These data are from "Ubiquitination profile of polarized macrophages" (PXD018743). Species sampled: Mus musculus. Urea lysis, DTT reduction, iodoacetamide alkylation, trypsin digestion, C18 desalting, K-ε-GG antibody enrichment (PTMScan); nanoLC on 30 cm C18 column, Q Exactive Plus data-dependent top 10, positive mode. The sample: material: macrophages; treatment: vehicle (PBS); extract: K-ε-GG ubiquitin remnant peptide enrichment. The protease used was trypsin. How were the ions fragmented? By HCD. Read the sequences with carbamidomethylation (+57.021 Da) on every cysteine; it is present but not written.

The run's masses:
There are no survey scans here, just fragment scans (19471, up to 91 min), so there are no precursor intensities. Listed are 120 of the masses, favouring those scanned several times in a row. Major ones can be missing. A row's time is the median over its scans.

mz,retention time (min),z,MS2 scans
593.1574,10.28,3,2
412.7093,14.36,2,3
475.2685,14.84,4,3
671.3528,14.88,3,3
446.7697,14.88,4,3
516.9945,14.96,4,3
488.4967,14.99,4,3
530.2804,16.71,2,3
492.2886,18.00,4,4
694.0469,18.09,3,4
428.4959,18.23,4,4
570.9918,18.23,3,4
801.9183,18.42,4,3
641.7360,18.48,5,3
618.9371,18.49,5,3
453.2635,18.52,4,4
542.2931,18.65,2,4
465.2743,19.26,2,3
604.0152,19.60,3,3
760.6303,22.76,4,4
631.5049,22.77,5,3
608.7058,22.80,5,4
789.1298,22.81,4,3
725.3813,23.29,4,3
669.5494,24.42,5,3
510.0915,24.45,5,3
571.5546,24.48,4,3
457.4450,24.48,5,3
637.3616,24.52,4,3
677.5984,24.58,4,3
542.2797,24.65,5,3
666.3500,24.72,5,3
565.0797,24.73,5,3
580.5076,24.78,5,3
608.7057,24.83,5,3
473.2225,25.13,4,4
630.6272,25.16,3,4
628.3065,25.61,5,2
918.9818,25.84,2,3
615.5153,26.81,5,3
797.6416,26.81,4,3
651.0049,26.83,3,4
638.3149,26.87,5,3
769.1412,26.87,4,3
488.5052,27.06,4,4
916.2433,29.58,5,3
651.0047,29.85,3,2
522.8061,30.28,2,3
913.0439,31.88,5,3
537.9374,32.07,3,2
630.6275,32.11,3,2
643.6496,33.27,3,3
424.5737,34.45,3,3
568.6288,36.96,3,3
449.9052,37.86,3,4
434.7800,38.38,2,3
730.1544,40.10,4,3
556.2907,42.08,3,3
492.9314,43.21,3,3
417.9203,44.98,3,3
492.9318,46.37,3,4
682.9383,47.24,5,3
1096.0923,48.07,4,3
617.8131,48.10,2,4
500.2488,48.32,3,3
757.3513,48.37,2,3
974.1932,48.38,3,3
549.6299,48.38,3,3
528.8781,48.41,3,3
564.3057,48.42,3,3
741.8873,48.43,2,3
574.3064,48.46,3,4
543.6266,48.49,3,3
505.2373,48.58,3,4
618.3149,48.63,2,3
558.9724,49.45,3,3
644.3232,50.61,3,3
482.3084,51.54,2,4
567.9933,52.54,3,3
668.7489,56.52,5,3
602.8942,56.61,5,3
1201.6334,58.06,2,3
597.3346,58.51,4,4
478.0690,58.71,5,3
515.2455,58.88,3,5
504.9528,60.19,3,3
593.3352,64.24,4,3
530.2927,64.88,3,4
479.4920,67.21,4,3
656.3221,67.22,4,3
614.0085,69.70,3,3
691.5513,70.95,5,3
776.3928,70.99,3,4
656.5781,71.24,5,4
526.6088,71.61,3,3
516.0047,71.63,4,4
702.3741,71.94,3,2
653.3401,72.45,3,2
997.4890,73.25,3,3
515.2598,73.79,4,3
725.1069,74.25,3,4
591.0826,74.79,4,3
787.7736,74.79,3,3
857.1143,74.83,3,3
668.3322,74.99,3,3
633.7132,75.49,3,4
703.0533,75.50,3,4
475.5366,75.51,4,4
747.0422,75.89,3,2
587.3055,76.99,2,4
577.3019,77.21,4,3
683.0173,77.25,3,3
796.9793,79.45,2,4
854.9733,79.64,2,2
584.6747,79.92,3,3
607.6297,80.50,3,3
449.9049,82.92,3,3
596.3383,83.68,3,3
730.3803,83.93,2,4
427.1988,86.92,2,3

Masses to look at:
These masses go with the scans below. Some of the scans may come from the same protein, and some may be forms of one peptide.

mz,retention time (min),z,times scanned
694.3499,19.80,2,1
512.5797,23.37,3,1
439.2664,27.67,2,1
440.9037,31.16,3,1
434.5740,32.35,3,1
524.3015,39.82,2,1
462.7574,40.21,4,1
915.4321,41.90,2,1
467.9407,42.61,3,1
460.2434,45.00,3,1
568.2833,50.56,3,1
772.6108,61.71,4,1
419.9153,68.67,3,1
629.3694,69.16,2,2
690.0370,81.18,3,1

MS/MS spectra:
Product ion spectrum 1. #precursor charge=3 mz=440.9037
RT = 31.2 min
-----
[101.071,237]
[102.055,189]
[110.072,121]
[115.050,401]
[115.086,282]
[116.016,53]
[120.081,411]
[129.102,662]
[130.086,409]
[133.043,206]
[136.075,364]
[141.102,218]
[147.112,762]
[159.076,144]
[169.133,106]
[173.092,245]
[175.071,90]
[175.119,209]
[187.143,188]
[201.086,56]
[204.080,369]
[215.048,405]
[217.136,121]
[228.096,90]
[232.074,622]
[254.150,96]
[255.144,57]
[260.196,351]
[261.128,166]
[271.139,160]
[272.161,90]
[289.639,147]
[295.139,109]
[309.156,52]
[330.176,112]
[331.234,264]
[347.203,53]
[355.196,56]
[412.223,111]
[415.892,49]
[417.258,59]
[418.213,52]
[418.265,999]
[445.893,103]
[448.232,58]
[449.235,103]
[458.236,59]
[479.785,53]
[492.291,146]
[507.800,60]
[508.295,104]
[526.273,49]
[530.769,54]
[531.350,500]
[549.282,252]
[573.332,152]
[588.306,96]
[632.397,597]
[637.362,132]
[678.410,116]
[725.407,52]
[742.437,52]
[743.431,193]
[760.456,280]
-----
Leading candidate: ACSK[GG]QTLSALK, probability 99%
Protein: N-acylneuraminate cytidylyltransferase (Cmas, Q99KK2)
Annotated peaks:
418.265,y4
147.112,y1
129.102,y1-18
232.074,b2
632.397,y6
531.350,y5
130.086,y1-17
204.080,a2
260.196,y2
760.456,y7
331.234,y3
101.071,Q immonium
133.043,C(cam) immonium
743.431,y7-17
159.076,internal-SA
330.176,internal-SK[GG]
254.150,internal-LSA-18
272.161,internal-LSA
458.236,internal-SK[GG]Q
742.437,y7-18

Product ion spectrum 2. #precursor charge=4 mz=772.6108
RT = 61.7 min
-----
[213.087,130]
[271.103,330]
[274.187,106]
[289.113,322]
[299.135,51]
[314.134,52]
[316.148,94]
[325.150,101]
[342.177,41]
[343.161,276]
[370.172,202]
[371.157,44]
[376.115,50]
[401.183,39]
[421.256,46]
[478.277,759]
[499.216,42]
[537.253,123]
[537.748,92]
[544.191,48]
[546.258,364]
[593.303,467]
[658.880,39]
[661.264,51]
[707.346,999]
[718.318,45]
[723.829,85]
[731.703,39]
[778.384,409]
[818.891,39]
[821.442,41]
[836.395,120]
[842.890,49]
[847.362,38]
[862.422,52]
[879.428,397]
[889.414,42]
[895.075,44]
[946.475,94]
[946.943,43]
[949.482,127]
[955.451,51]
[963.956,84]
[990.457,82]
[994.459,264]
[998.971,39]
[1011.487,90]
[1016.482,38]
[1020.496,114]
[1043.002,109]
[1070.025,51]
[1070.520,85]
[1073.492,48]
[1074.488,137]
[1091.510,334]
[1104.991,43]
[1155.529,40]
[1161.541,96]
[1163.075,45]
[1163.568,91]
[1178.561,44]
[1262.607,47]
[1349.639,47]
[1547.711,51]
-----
Leading candidate: SNSVEMDWVLK[GG]HTGPNSPDTANDGFVR, probability 99%
Protein: Heterogeneous nuclear ribonucleoprotein H2 (Hnrnph2, P70333)
Annotated peaks:
707.346,y6
478.277,y4
593.303,y5
778.384,y7
879.428,y8
546.258,y10^2
1091.510,y10
271.103,b3-18
289.113,b3
994.459,y9
370.172,b4-18
1074.488,y10-17
213.087,internal-PD
537.253,y10-18^2
1020.496,y18^2
274.187,y2
316.148,internal-SVE
537.748,y10-17^2
1163.568,y20^2+i
1011.487,y18-18^2
1070.520,y19^2+i
723.829,y14^2
963.956,y17^2
990.457,b17-17^2
314.134,internal-PDT
299.135,internal-PNS
1070.025,y19^2
955.451,b16^2
1547.711,y15
376.115,internal-EMD
842.890,y16^2
1073.492,y10-18
421.256,y3
1163.075,y20^2
371.157,b4-17
946.943,b16-17^2
1104.991,b19^2
889.414,b15-18^2
499.216,b5-18
1155.529,b20^2
401.183,internal-DWV
998.971,b17^2

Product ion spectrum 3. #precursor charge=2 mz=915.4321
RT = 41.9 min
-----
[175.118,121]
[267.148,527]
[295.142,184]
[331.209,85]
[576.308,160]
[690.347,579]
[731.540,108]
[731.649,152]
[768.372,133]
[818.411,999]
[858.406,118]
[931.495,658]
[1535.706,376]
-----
Leading candidate: FFSDCK[GG]IQNGTSGVR, probability 99%
Protein: Heterogeneous nuclear ribonucleoprotein H2 (Hnrnph2, P70333)
Annotated peaks:
818.411,y8
931.495,y9
690.347,y7
267.148,a2
1535.706,y13
295.142,b2
576.308,y6
768.372,y13^2
175.118,y1
331.209,y3

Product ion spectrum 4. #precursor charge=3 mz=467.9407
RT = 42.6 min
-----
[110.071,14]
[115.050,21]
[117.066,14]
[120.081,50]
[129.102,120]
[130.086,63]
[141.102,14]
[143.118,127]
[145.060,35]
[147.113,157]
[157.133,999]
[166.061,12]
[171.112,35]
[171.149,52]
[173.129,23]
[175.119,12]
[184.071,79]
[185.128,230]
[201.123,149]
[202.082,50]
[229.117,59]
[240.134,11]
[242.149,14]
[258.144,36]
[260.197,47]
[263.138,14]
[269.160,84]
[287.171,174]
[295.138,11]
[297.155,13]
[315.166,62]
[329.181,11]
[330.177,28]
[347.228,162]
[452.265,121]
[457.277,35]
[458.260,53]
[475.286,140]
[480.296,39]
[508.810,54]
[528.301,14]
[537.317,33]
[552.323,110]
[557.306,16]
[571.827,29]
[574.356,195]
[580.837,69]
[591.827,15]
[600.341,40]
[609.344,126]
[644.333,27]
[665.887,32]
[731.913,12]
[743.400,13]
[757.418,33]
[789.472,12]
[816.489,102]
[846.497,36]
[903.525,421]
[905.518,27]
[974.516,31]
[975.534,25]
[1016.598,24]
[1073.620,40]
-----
Leading candidate: ALGSGISK[GG]VQSLK, probability 99%
Protein: Arf-GAP with Rho-GAP domain, ANK repeat and PH domain-containing protein 3 (Arap3, Q8R5G7)
Annotated peaks:
157.133,a2
903.525,y7
185.128,b2
574.356,y5
347.228,y3
147.113,y1
201.123,internal-IS
475.286,y4
143.118,internal-LG-28
609.344,y11^2
452.265,y7^2
129.102,y1-18
816.489,y6
184.071,internal-GSG-18
580.837,y10^2
130.086,y1-17
315.166,internal-VQS
508.810,y8^2
458.260,y4-17
202.082,internal-GSG
260.197,y2
600.341,y11-18^2
1073.620,y9
258.144,internal-LGS
145.060,internal-GS
171.112,internal-LG
457.277,y4-18
537.317,y9^2
665.887,y12^2
571.827,y10-18^2
330.177,internal-SK[GG]
1016.598,y8
173.129,internal-IS-28
557.306,internal-SK[GG]VQ
117.066,internal-GS-28
528.301,b10^2
242.149,b3
297.155,internal-VQS-18
240.134,internal-LGS-18
329.181,b4

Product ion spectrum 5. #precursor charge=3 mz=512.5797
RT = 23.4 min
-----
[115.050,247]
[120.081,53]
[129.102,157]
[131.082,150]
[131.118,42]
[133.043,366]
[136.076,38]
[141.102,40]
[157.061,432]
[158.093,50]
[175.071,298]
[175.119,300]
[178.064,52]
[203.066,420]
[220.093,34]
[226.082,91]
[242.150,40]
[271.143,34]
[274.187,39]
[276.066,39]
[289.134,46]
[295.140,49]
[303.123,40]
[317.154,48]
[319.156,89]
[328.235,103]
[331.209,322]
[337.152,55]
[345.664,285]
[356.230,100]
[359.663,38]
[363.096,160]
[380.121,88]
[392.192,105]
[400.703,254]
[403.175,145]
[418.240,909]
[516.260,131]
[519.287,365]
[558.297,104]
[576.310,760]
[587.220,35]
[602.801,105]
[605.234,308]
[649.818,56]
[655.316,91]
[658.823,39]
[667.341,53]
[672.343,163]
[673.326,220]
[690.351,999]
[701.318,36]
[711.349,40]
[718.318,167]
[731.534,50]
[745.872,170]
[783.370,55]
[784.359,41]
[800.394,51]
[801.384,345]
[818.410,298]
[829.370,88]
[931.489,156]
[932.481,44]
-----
Relative to scan 3, the neutral mass is about 294.13 Da lighter. The peaks in common include that scan's y1, y3, y6, y7, y8 and y9.
Leading candidate: SDCK[GG]IQNGTSGVR, probability 99%
Protein: Heterogeneous nuclear ribonucleoprotein H2 (Hnrnph2, P70333)
Annotated peaks:
690.351,y7
418.240,y4
576.310,y6
203.066,b2
133.043,C(cam) immonium
519.287,y5
801.384,y8-17
331.209,y3
605.234,b4
175.119,y1
818.410,y8
175.071,a2
400.703,y8-18^2
673.326,y7-17
718.318,b5
672.343,y7-18
363.096,b3
931.489,y9
403.175,internal-CK[GG]
516.260,internal-CK[GG]I
558.297,y6-18
328.235,internal-K[GG]I-28
356.230,internal-K[GG]I
667.341,y11^2
800.394,y8-18
158.093,y1-17
303.123,b4^2
242.150,internal-IQ
276.066,internal-DC
658.823,y11-17^2
274.187,y2
359.663,b5^2
587.220,b4-18

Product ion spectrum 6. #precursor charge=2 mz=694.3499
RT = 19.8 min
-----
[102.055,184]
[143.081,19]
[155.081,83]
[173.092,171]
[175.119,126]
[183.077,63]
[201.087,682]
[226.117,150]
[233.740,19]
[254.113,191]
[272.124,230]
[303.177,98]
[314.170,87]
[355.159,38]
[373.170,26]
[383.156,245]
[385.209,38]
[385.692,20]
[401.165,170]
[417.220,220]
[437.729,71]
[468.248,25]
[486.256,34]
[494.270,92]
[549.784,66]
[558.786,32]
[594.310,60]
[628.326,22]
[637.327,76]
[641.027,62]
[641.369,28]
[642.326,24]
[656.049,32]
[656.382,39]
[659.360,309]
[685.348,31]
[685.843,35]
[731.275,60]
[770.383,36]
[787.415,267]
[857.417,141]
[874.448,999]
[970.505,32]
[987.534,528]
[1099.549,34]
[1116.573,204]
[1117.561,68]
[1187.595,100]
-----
Leading candidate: EAAELSQK[GG]NQR, probability 99%
Protein: Arf-GAP with Rho-GAP domain, ANK repeat and PH domain-containing protein 3 (Arap3, Q8R5G7)
Annotated peaks:
874.448,y6
201.087,b2
987.534,y7
659.360,y4
787.415,y5
383.156,b4-18
272.124,b3
417.220,y3
1116.573,y8
254.113,b3-18
102.055,a1
173.092,a2
401.165,b4
857.417,y6-17
175.119,y1
303.177,y2
494.270,y7^2
314.170,internal-AEL
437.729,y6^2
549.784,y8-18^2
183.077,b2-18
594.310,y9^2
385.209,internal-AAEL
770.383,y5-17
685.843,prec-17^2
1099.549,y8-17
558.786,y8^2
970.505,y7-17
685.348,prec-18^2
373.170,a4
642.326,y4-17
143.081,internal-AA

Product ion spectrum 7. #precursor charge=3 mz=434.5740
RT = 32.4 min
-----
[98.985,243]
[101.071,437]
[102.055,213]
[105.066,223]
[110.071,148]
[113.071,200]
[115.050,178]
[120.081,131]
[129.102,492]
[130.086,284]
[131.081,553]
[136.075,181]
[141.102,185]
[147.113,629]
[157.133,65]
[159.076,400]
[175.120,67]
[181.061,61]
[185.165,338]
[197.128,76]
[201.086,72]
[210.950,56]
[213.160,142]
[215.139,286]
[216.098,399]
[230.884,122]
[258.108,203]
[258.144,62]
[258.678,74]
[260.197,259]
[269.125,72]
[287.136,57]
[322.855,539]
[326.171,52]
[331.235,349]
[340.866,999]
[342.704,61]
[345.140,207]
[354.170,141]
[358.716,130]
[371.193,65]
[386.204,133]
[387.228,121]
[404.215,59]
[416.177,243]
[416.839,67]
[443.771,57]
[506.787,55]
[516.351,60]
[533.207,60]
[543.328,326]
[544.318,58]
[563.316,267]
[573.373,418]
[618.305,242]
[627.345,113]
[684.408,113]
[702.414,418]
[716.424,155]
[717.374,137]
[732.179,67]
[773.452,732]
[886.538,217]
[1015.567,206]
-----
Leading candidate: ASQEIAEK[GG]ALK, probability 99%
Protein: Heterogeneous nuclear ribonucleoprotein H2 (Hnrnph2, P70333) (or a close relative)
Annotated peaks:
773.452,y6
147.113,y1
131.081,a2
129.102,y1-18
101.071,Q immonium
573.373,y4
702.414,y5
159.076,b2
331.235,y3
130.086,y1-17
563.316,y9-18^2
260.197,y2
416.177,b4
886.538,y7
102.055,E immonium
345.140,internal-SQE
387.228,y6^2
684.408,y5-18
269.125,b3-18
371.193,internal-QEI
342.704,y5-18^2
287.136,b3
443.771,y7^2

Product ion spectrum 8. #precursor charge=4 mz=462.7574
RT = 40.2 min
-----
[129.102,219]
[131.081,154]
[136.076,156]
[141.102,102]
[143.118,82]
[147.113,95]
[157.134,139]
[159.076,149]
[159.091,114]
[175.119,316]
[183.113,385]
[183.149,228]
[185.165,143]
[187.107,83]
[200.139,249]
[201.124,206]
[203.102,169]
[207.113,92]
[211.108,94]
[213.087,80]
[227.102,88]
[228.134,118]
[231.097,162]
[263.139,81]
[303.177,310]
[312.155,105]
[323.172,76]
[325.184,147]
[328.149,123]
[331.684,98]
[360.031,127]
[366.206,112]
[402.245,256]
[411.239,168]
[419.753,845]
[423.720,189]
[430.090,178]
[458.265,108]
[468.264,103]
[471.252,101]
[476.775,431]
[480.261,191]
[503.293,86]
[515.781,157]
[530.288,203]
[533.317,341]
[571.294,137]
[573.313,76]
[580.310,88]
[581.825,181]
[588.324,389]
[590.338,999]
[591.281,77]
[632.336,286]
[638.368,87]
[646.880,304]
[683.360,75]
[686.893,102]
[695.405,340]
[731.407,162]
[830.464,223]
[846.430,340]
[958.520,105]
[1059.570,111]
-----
Leading candidate: EVTEPLNLNPAK[GG]RPR, probability 99%
Protein: N-acylneuraminate cytidylyltransferase (Cmas, Q99KK2)
Annotated peaks:
590.338,y9^2
419.753,y6^2
476.775,y7^2
533.317,y8^2
695.405,y11^2
175.119,y1
646.880,y10^2
201.124,a2
581.825,y9-17^2
325.184,internal-PLN
328.149,internal-TEP
312.155,b3-18
468.264,y7-17^2
686.893,y11-17^2
211.108,b2-18
638.368,y10-17^2

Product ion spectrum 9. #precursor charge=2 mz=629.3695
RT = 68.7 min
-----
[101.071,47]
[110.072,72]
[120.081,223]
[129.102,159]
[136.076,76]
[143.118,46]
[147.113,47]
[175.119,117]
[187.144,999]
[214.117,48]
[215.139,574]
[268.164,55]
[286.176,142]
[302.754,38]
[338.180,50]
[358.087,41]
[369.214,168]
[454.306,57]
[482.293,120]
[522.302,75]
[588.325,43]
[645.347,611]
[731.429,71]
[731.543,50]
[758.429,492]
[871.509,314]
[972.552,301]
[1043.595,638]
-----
Leading candidate: TLATLIGHLYR, probability 99%
Protein: Arf-GAP with Rho-GAP domain, ANK repeat and PH domain-containing protein 3 (Arap3, Q8R5G7)
Annotated peaks:
187.144,a2
1043.595,y9
645.347,y5
215.139,b2
758.429,y6
871.509,y7
972.552,y8
369.214,b4-18
286.176,b3
482.293,b5-18
175.119,y1
136.076,Y immonium
522.302,y9^2
110.072,H immonium
268.164,b3-18
338.180,y2
588.325,y4

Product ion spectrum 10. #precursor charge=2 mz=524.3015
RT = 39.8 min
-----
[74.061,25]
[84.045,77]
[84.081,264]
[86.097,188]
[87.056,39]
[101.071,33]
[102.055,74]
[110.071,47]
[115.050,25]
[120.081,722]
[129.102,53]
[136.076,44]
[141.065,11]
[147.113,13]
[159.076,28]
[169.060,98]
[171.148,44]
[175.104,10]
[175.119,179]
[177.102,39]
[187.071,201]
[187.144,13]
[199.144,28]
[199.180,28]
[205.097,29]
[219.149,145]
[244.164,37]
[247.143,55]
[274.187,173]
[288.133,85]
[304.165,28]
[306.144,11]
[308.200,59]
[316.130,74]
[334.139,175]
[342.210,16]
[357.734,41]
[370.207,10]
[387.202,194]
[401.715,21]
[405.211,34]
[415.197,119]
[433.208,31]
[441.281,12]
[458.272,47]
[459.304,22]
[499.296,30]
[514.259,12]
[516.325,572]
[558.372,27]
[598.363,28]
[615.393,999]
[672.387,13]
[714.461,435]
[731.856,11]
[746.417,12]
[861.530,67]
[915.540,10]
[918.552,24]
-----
Leading candidate: EGFVVK[GG]VR, probability 99%
Protein: Heterogeneous nuclear ribonucleoprotein H2 (Hnrnph2, P70333) (or a close relative)
Annotated peaks:
615.393,y4
120.081,F immonium
516.325,y3
714.461,y5
187.071,b2
175.119,y1
334.139,b3
274.187,y2
219.149,internal-FV-28
415.197,b4-18
169.060,b2-18
84.045,E-18 immonium
102.055,a1
316.130,b3-18
861.530,y6
308.200,y4^2
247.143,internal-FV
171.148,internal-VV-28
357.734,y5^2
177.102,internal-GF-28
405.211,a4
433.208,b4
499.296,y3-17
205.097,internal-GF
199.144,internal-VV
598.363,y4-17
304.165,internal-GFV
159.076,a2
918.552,y7
441.281,internal-VVK[GG]
306.144,a3

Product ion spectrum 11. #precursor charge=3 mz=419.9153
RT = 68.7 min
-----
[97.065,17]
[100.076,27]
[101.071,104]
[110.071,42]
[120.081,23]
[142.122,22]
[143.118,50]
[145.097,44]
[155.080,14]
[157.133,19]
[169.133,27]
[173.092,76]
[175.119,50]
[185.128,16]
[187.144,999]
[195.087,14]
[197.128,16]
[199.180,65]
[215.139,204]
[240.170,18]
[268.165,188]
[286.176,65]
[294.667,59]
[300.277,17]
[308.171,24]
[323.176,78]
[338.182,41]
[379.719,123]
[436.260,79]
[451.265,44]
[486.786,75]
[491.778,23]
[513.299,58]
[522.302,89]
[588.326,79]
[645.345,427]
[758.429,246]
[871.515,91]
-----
The same neutral mass as scan 9, in a different charge state and at about the same time. Shared peaks include that scan's b3, y1, y2, y4, y5, y6, y7 and y9^2.
Leading candidate: TLATLIGHLYR, probability 99%
Protein: Arf-GAP with Rho-GAP domain, ANK repeat and PH domain-containing protein 3 (Arap3, Q8R5G7)
Annotated peaks:
187.144,a2
645.345,y5
758.429,y6
215.139,b2
268.165,b3-18
379.719,y6^2
871.515,y7
522.302,y9^2
436.260,y7^2
588.326,y4
323.176,y5^2
173.092,internal-AT
486.786,y8^2
286.176,b3
294.667,y4^2
513.299,y9-18^2
175.119,y1
451.265,y3
145.097,internal-AT-28
110.071,H immonium
338.182,y2
308.171,internal-IGH
157.133,internal-LA-28
185.128,internal-LA
197.128,b2-18
195.087,internal-GH
155.080,internal-AT-18

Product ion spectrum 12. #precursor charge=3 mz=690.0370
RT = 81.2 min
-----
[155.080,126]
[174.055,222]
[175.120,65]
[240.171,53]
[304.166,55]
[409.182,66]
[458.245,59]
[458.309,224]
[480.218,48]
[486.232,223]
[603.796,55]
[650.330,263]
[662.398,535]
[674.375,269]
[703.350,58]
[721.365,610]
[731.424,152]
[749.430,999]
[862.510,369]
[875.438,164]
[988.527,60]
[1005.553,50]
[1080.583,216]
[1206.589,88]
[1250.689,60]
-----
Leading candidate: SPSHAGLAPGLW[Dioxidation]LSGFGLLR, probability 90%
Protein: Arf-GAP with Rho-GAP domain, ANK repeat and PH domain-containing protein 3 (Arap3, Q8R5G7)
Annotated peaks:
749.430,y7
721.365,b8
662.398,y6
862.510,y8
674.375,y12^2
650.330,b7
458.309,y4
486.232,internal-PGLW[Dioxidation]
1080.583,y9
875.438,b10
731.424,y7-18
155.080,internal-PG
1206.589,b12
409.182,b4
175.120,y1
1250.689,y11
988.527,b11
703.350,b8-18
603.796,b12^2
480.218,b5

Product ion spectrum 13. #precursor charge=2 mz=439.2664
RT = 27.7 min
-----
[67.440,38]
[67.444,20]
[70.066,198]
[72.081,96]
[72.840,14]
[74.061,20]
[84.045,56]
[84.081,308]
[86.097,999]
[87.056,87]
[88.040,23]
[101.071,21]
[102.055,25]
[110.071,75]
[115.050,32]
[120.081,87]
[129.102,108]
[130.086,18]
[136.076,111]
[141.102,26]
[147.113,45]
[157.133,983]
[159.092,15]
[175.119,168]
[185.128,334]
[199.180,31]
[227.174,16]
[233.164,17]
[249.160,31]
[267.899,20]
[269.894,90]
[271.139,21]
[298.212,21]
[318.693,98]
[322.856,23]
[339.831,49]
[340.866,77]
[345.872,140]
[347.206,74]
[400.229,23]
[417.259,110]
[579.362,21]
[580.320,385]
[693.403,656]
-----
Leading candidate: IAIYKNR, probability 80% or none of these, probability 20%
Protein: Intraflagellar transport protein 122 homolog (Ift122, Q6NWV3), if the peptide is right
Annotated peaks:
86.097,L/I immonium
157.133,a2
693.403,y5
580.320,y4
185.128,b2
84.081,K-17 immonium
175.119,y1
136.076,Y immonium
417.259,y3
87.056,N immonium
347.206,y5^2
400.229,y3-17
298.212,b3

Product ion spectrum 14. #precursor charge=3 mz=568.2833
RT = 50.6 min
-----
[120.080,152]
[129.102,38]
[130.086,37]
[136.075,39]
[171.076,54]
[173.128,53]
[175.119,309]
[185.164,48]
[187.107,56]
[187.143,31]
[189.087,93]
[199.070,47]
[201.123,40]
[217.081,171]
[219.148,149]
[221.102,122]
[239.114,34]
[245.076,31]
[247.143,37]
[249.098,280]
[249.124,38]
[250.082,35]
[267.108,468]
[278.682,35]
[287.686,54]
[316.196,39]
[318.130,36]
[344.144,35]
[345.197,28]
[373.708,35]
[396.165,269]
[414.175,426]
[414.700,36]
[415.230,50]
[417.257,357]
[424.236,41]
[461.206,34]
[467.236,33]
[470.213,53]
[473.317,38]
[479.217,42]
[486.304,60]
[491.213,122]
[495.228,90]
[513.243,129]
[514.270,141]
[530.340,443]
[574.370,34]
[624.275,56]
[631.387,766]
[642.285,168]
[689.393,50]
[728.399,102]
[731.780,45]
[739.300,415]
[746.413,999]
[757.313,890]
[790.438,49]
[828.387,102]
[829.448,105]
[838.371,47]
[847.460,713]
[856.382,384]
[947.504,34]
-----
Leading candidate: EHFVEDVTDTLK[GG]R, probability 99%
Protein: Arf-GAP with Rho-GAP domain, ANK repeat and PH domain-containing protein 3 (Arap3, Q8R5G7)
Annotated peaks:
746.413,y5
757.313,b6
631.387,y4
847.460,y6
267.108,b2
530.340,y3
414.175,b3
739.300,b6-18
856.382,b7
417.257,y2
175.119,y1
249.098,b2-18
396.165,b3-18
217.081,internal-TD
642.285,b5
120.080,F immonium
219.148,internal-FV-28
513.243,b4
491.213,internal-FVED
829.448,y6-18
728.399,y5-18
828.387,a7
189.087,internal-TD-28
495.228,b4-18
624.275,b5-18
173.128,internal-VT-28
470.213,b8-18^2
415.230,y6-18^2
838.371,b7-18
199.070,internal-TD-18
479.217,b8^2
424.236,y6^2
201.123,internal-VT
316.196,y4^2
247.143,internal-FV
318.130,internal-TDT
344.144,internal-VED
373.708,y5^2
239.114,a2
245.076,internal-ED

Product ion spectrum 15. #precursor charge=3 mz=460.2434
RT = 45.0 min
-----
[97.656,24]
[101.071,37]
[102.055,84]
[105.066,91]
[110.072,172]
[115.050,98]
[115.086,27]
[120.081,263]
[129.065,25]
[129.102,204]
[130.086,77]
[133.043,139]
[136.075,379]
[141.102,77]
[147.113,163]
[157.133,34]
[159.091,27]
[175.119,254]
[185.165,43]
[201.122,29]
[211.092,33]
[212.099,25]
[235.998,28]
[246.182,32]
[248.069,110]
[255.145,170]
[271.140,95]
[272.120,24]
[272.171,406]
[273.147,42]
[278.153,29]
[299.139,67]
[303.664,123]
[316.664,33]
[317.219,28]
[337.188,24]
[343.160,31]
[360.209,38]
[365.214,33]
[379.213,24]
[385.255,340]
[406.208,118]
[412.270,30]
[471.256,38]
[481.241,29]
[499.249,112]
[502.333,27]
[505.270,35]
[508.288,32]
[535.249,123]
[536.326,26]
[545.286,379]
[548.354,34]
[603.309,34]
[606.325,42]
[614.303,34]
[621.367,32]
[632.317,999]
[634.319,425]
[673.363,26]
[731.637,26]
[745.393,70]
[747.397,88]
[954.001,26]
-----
Leading candidate: YK[GG]EVISCLPR, probability 99%
Protein: Arf-GAP with Rho-GAP domain, ANK repeat and PH domain-containing protein 3 (Arap3, Q8R5G7)
Annotated peaks:
632.317,y5
634.319,b4
272.171,y2
136.075,Y immonium
545.286,y4
385.255,y3
175.119,y1
255.145,y2-17
133.043,C(cam) immonium
535.249,b3
406.208,b2
248.069,internal-SC
747.397,b5
102.055,E immonium
273.147,y4^2
606.325,a4
471.256,internal-K[GG]EV
614.303,y5-18
316.664,y5^2
201.122,internal-IS

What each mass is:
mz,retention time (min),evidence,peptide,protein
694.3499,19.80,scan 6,EAAELSQK[GG]NQR,Arap3
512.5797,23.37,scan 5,SDCK[GG]IQNGTSGVR,Hnrnph2
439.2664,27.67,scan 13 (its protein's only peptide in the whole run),IAIYKNR (uncertain),"Ift122, if the peptide is right (rests on one peptide)"
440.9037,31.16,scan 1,ACSK[GG]QTLSALK,Cmas
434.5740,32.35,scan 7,ASQEIAEK[GG]ALK,Hnrnph2 (or a close relative)
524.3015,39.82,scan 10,EGFVVK[GG]VR,Hnrnph2 (or a close relative)
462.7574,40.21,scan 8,EVTEPLNLNPAK[GG]RPR,Cmas
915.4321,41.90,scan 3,FFSDCK[GG]IQNGTSGVR,Hnrnph2
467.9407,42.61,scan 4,ALGSGISK[GG]VQSLK,Arap3
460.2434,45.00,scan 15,YK[GG]EVISCLPR,Arap3
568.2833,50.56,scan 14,EHFVEDVTDTLK[GG]R,Arap3
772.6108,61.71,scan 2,SNSVEMDWVLK[GG]HTGPNSPDTANDGFVR,Hnrnph2
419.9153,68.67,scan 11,TLATLIGHLYR,Arap3
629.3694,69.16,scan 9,TLATLIGHLYR,Arap3
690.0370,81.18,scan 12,SPSHAGLAPGLW[Dioxidation]LSGFGLLR,Arap3

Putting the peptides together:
- Scans 1 and 8: 2 peptides of N-acylneuraminate cytidylyltransferase (Cmas, Q99KK2). These scans cover residues 187-201 and 326-336 of its 432 residues.
- Scans 2, 3, 5, 7 and 10: 5 peptides of Heterogeneous nuclear ribonucleoprotein H2 (Hnrnph2, P70333). These scans cover residues 9-16, 30-44, 88-114 and 160-170 of its 449 residues. 2 of the peptides could also come from a close relative.
- Scans 4, 6, 9, 11, 12, 14 and 15: 6 peptides of Arf-GAP with Rho-GAP domain, ANK repeat and PH domain-containing protein 3 (Arap3, Q8R5G7). These scans cover residues 528-540, 805-824, 966-978, 998-1008, 1012-1021 and 1026-1036 of its 1538 residues.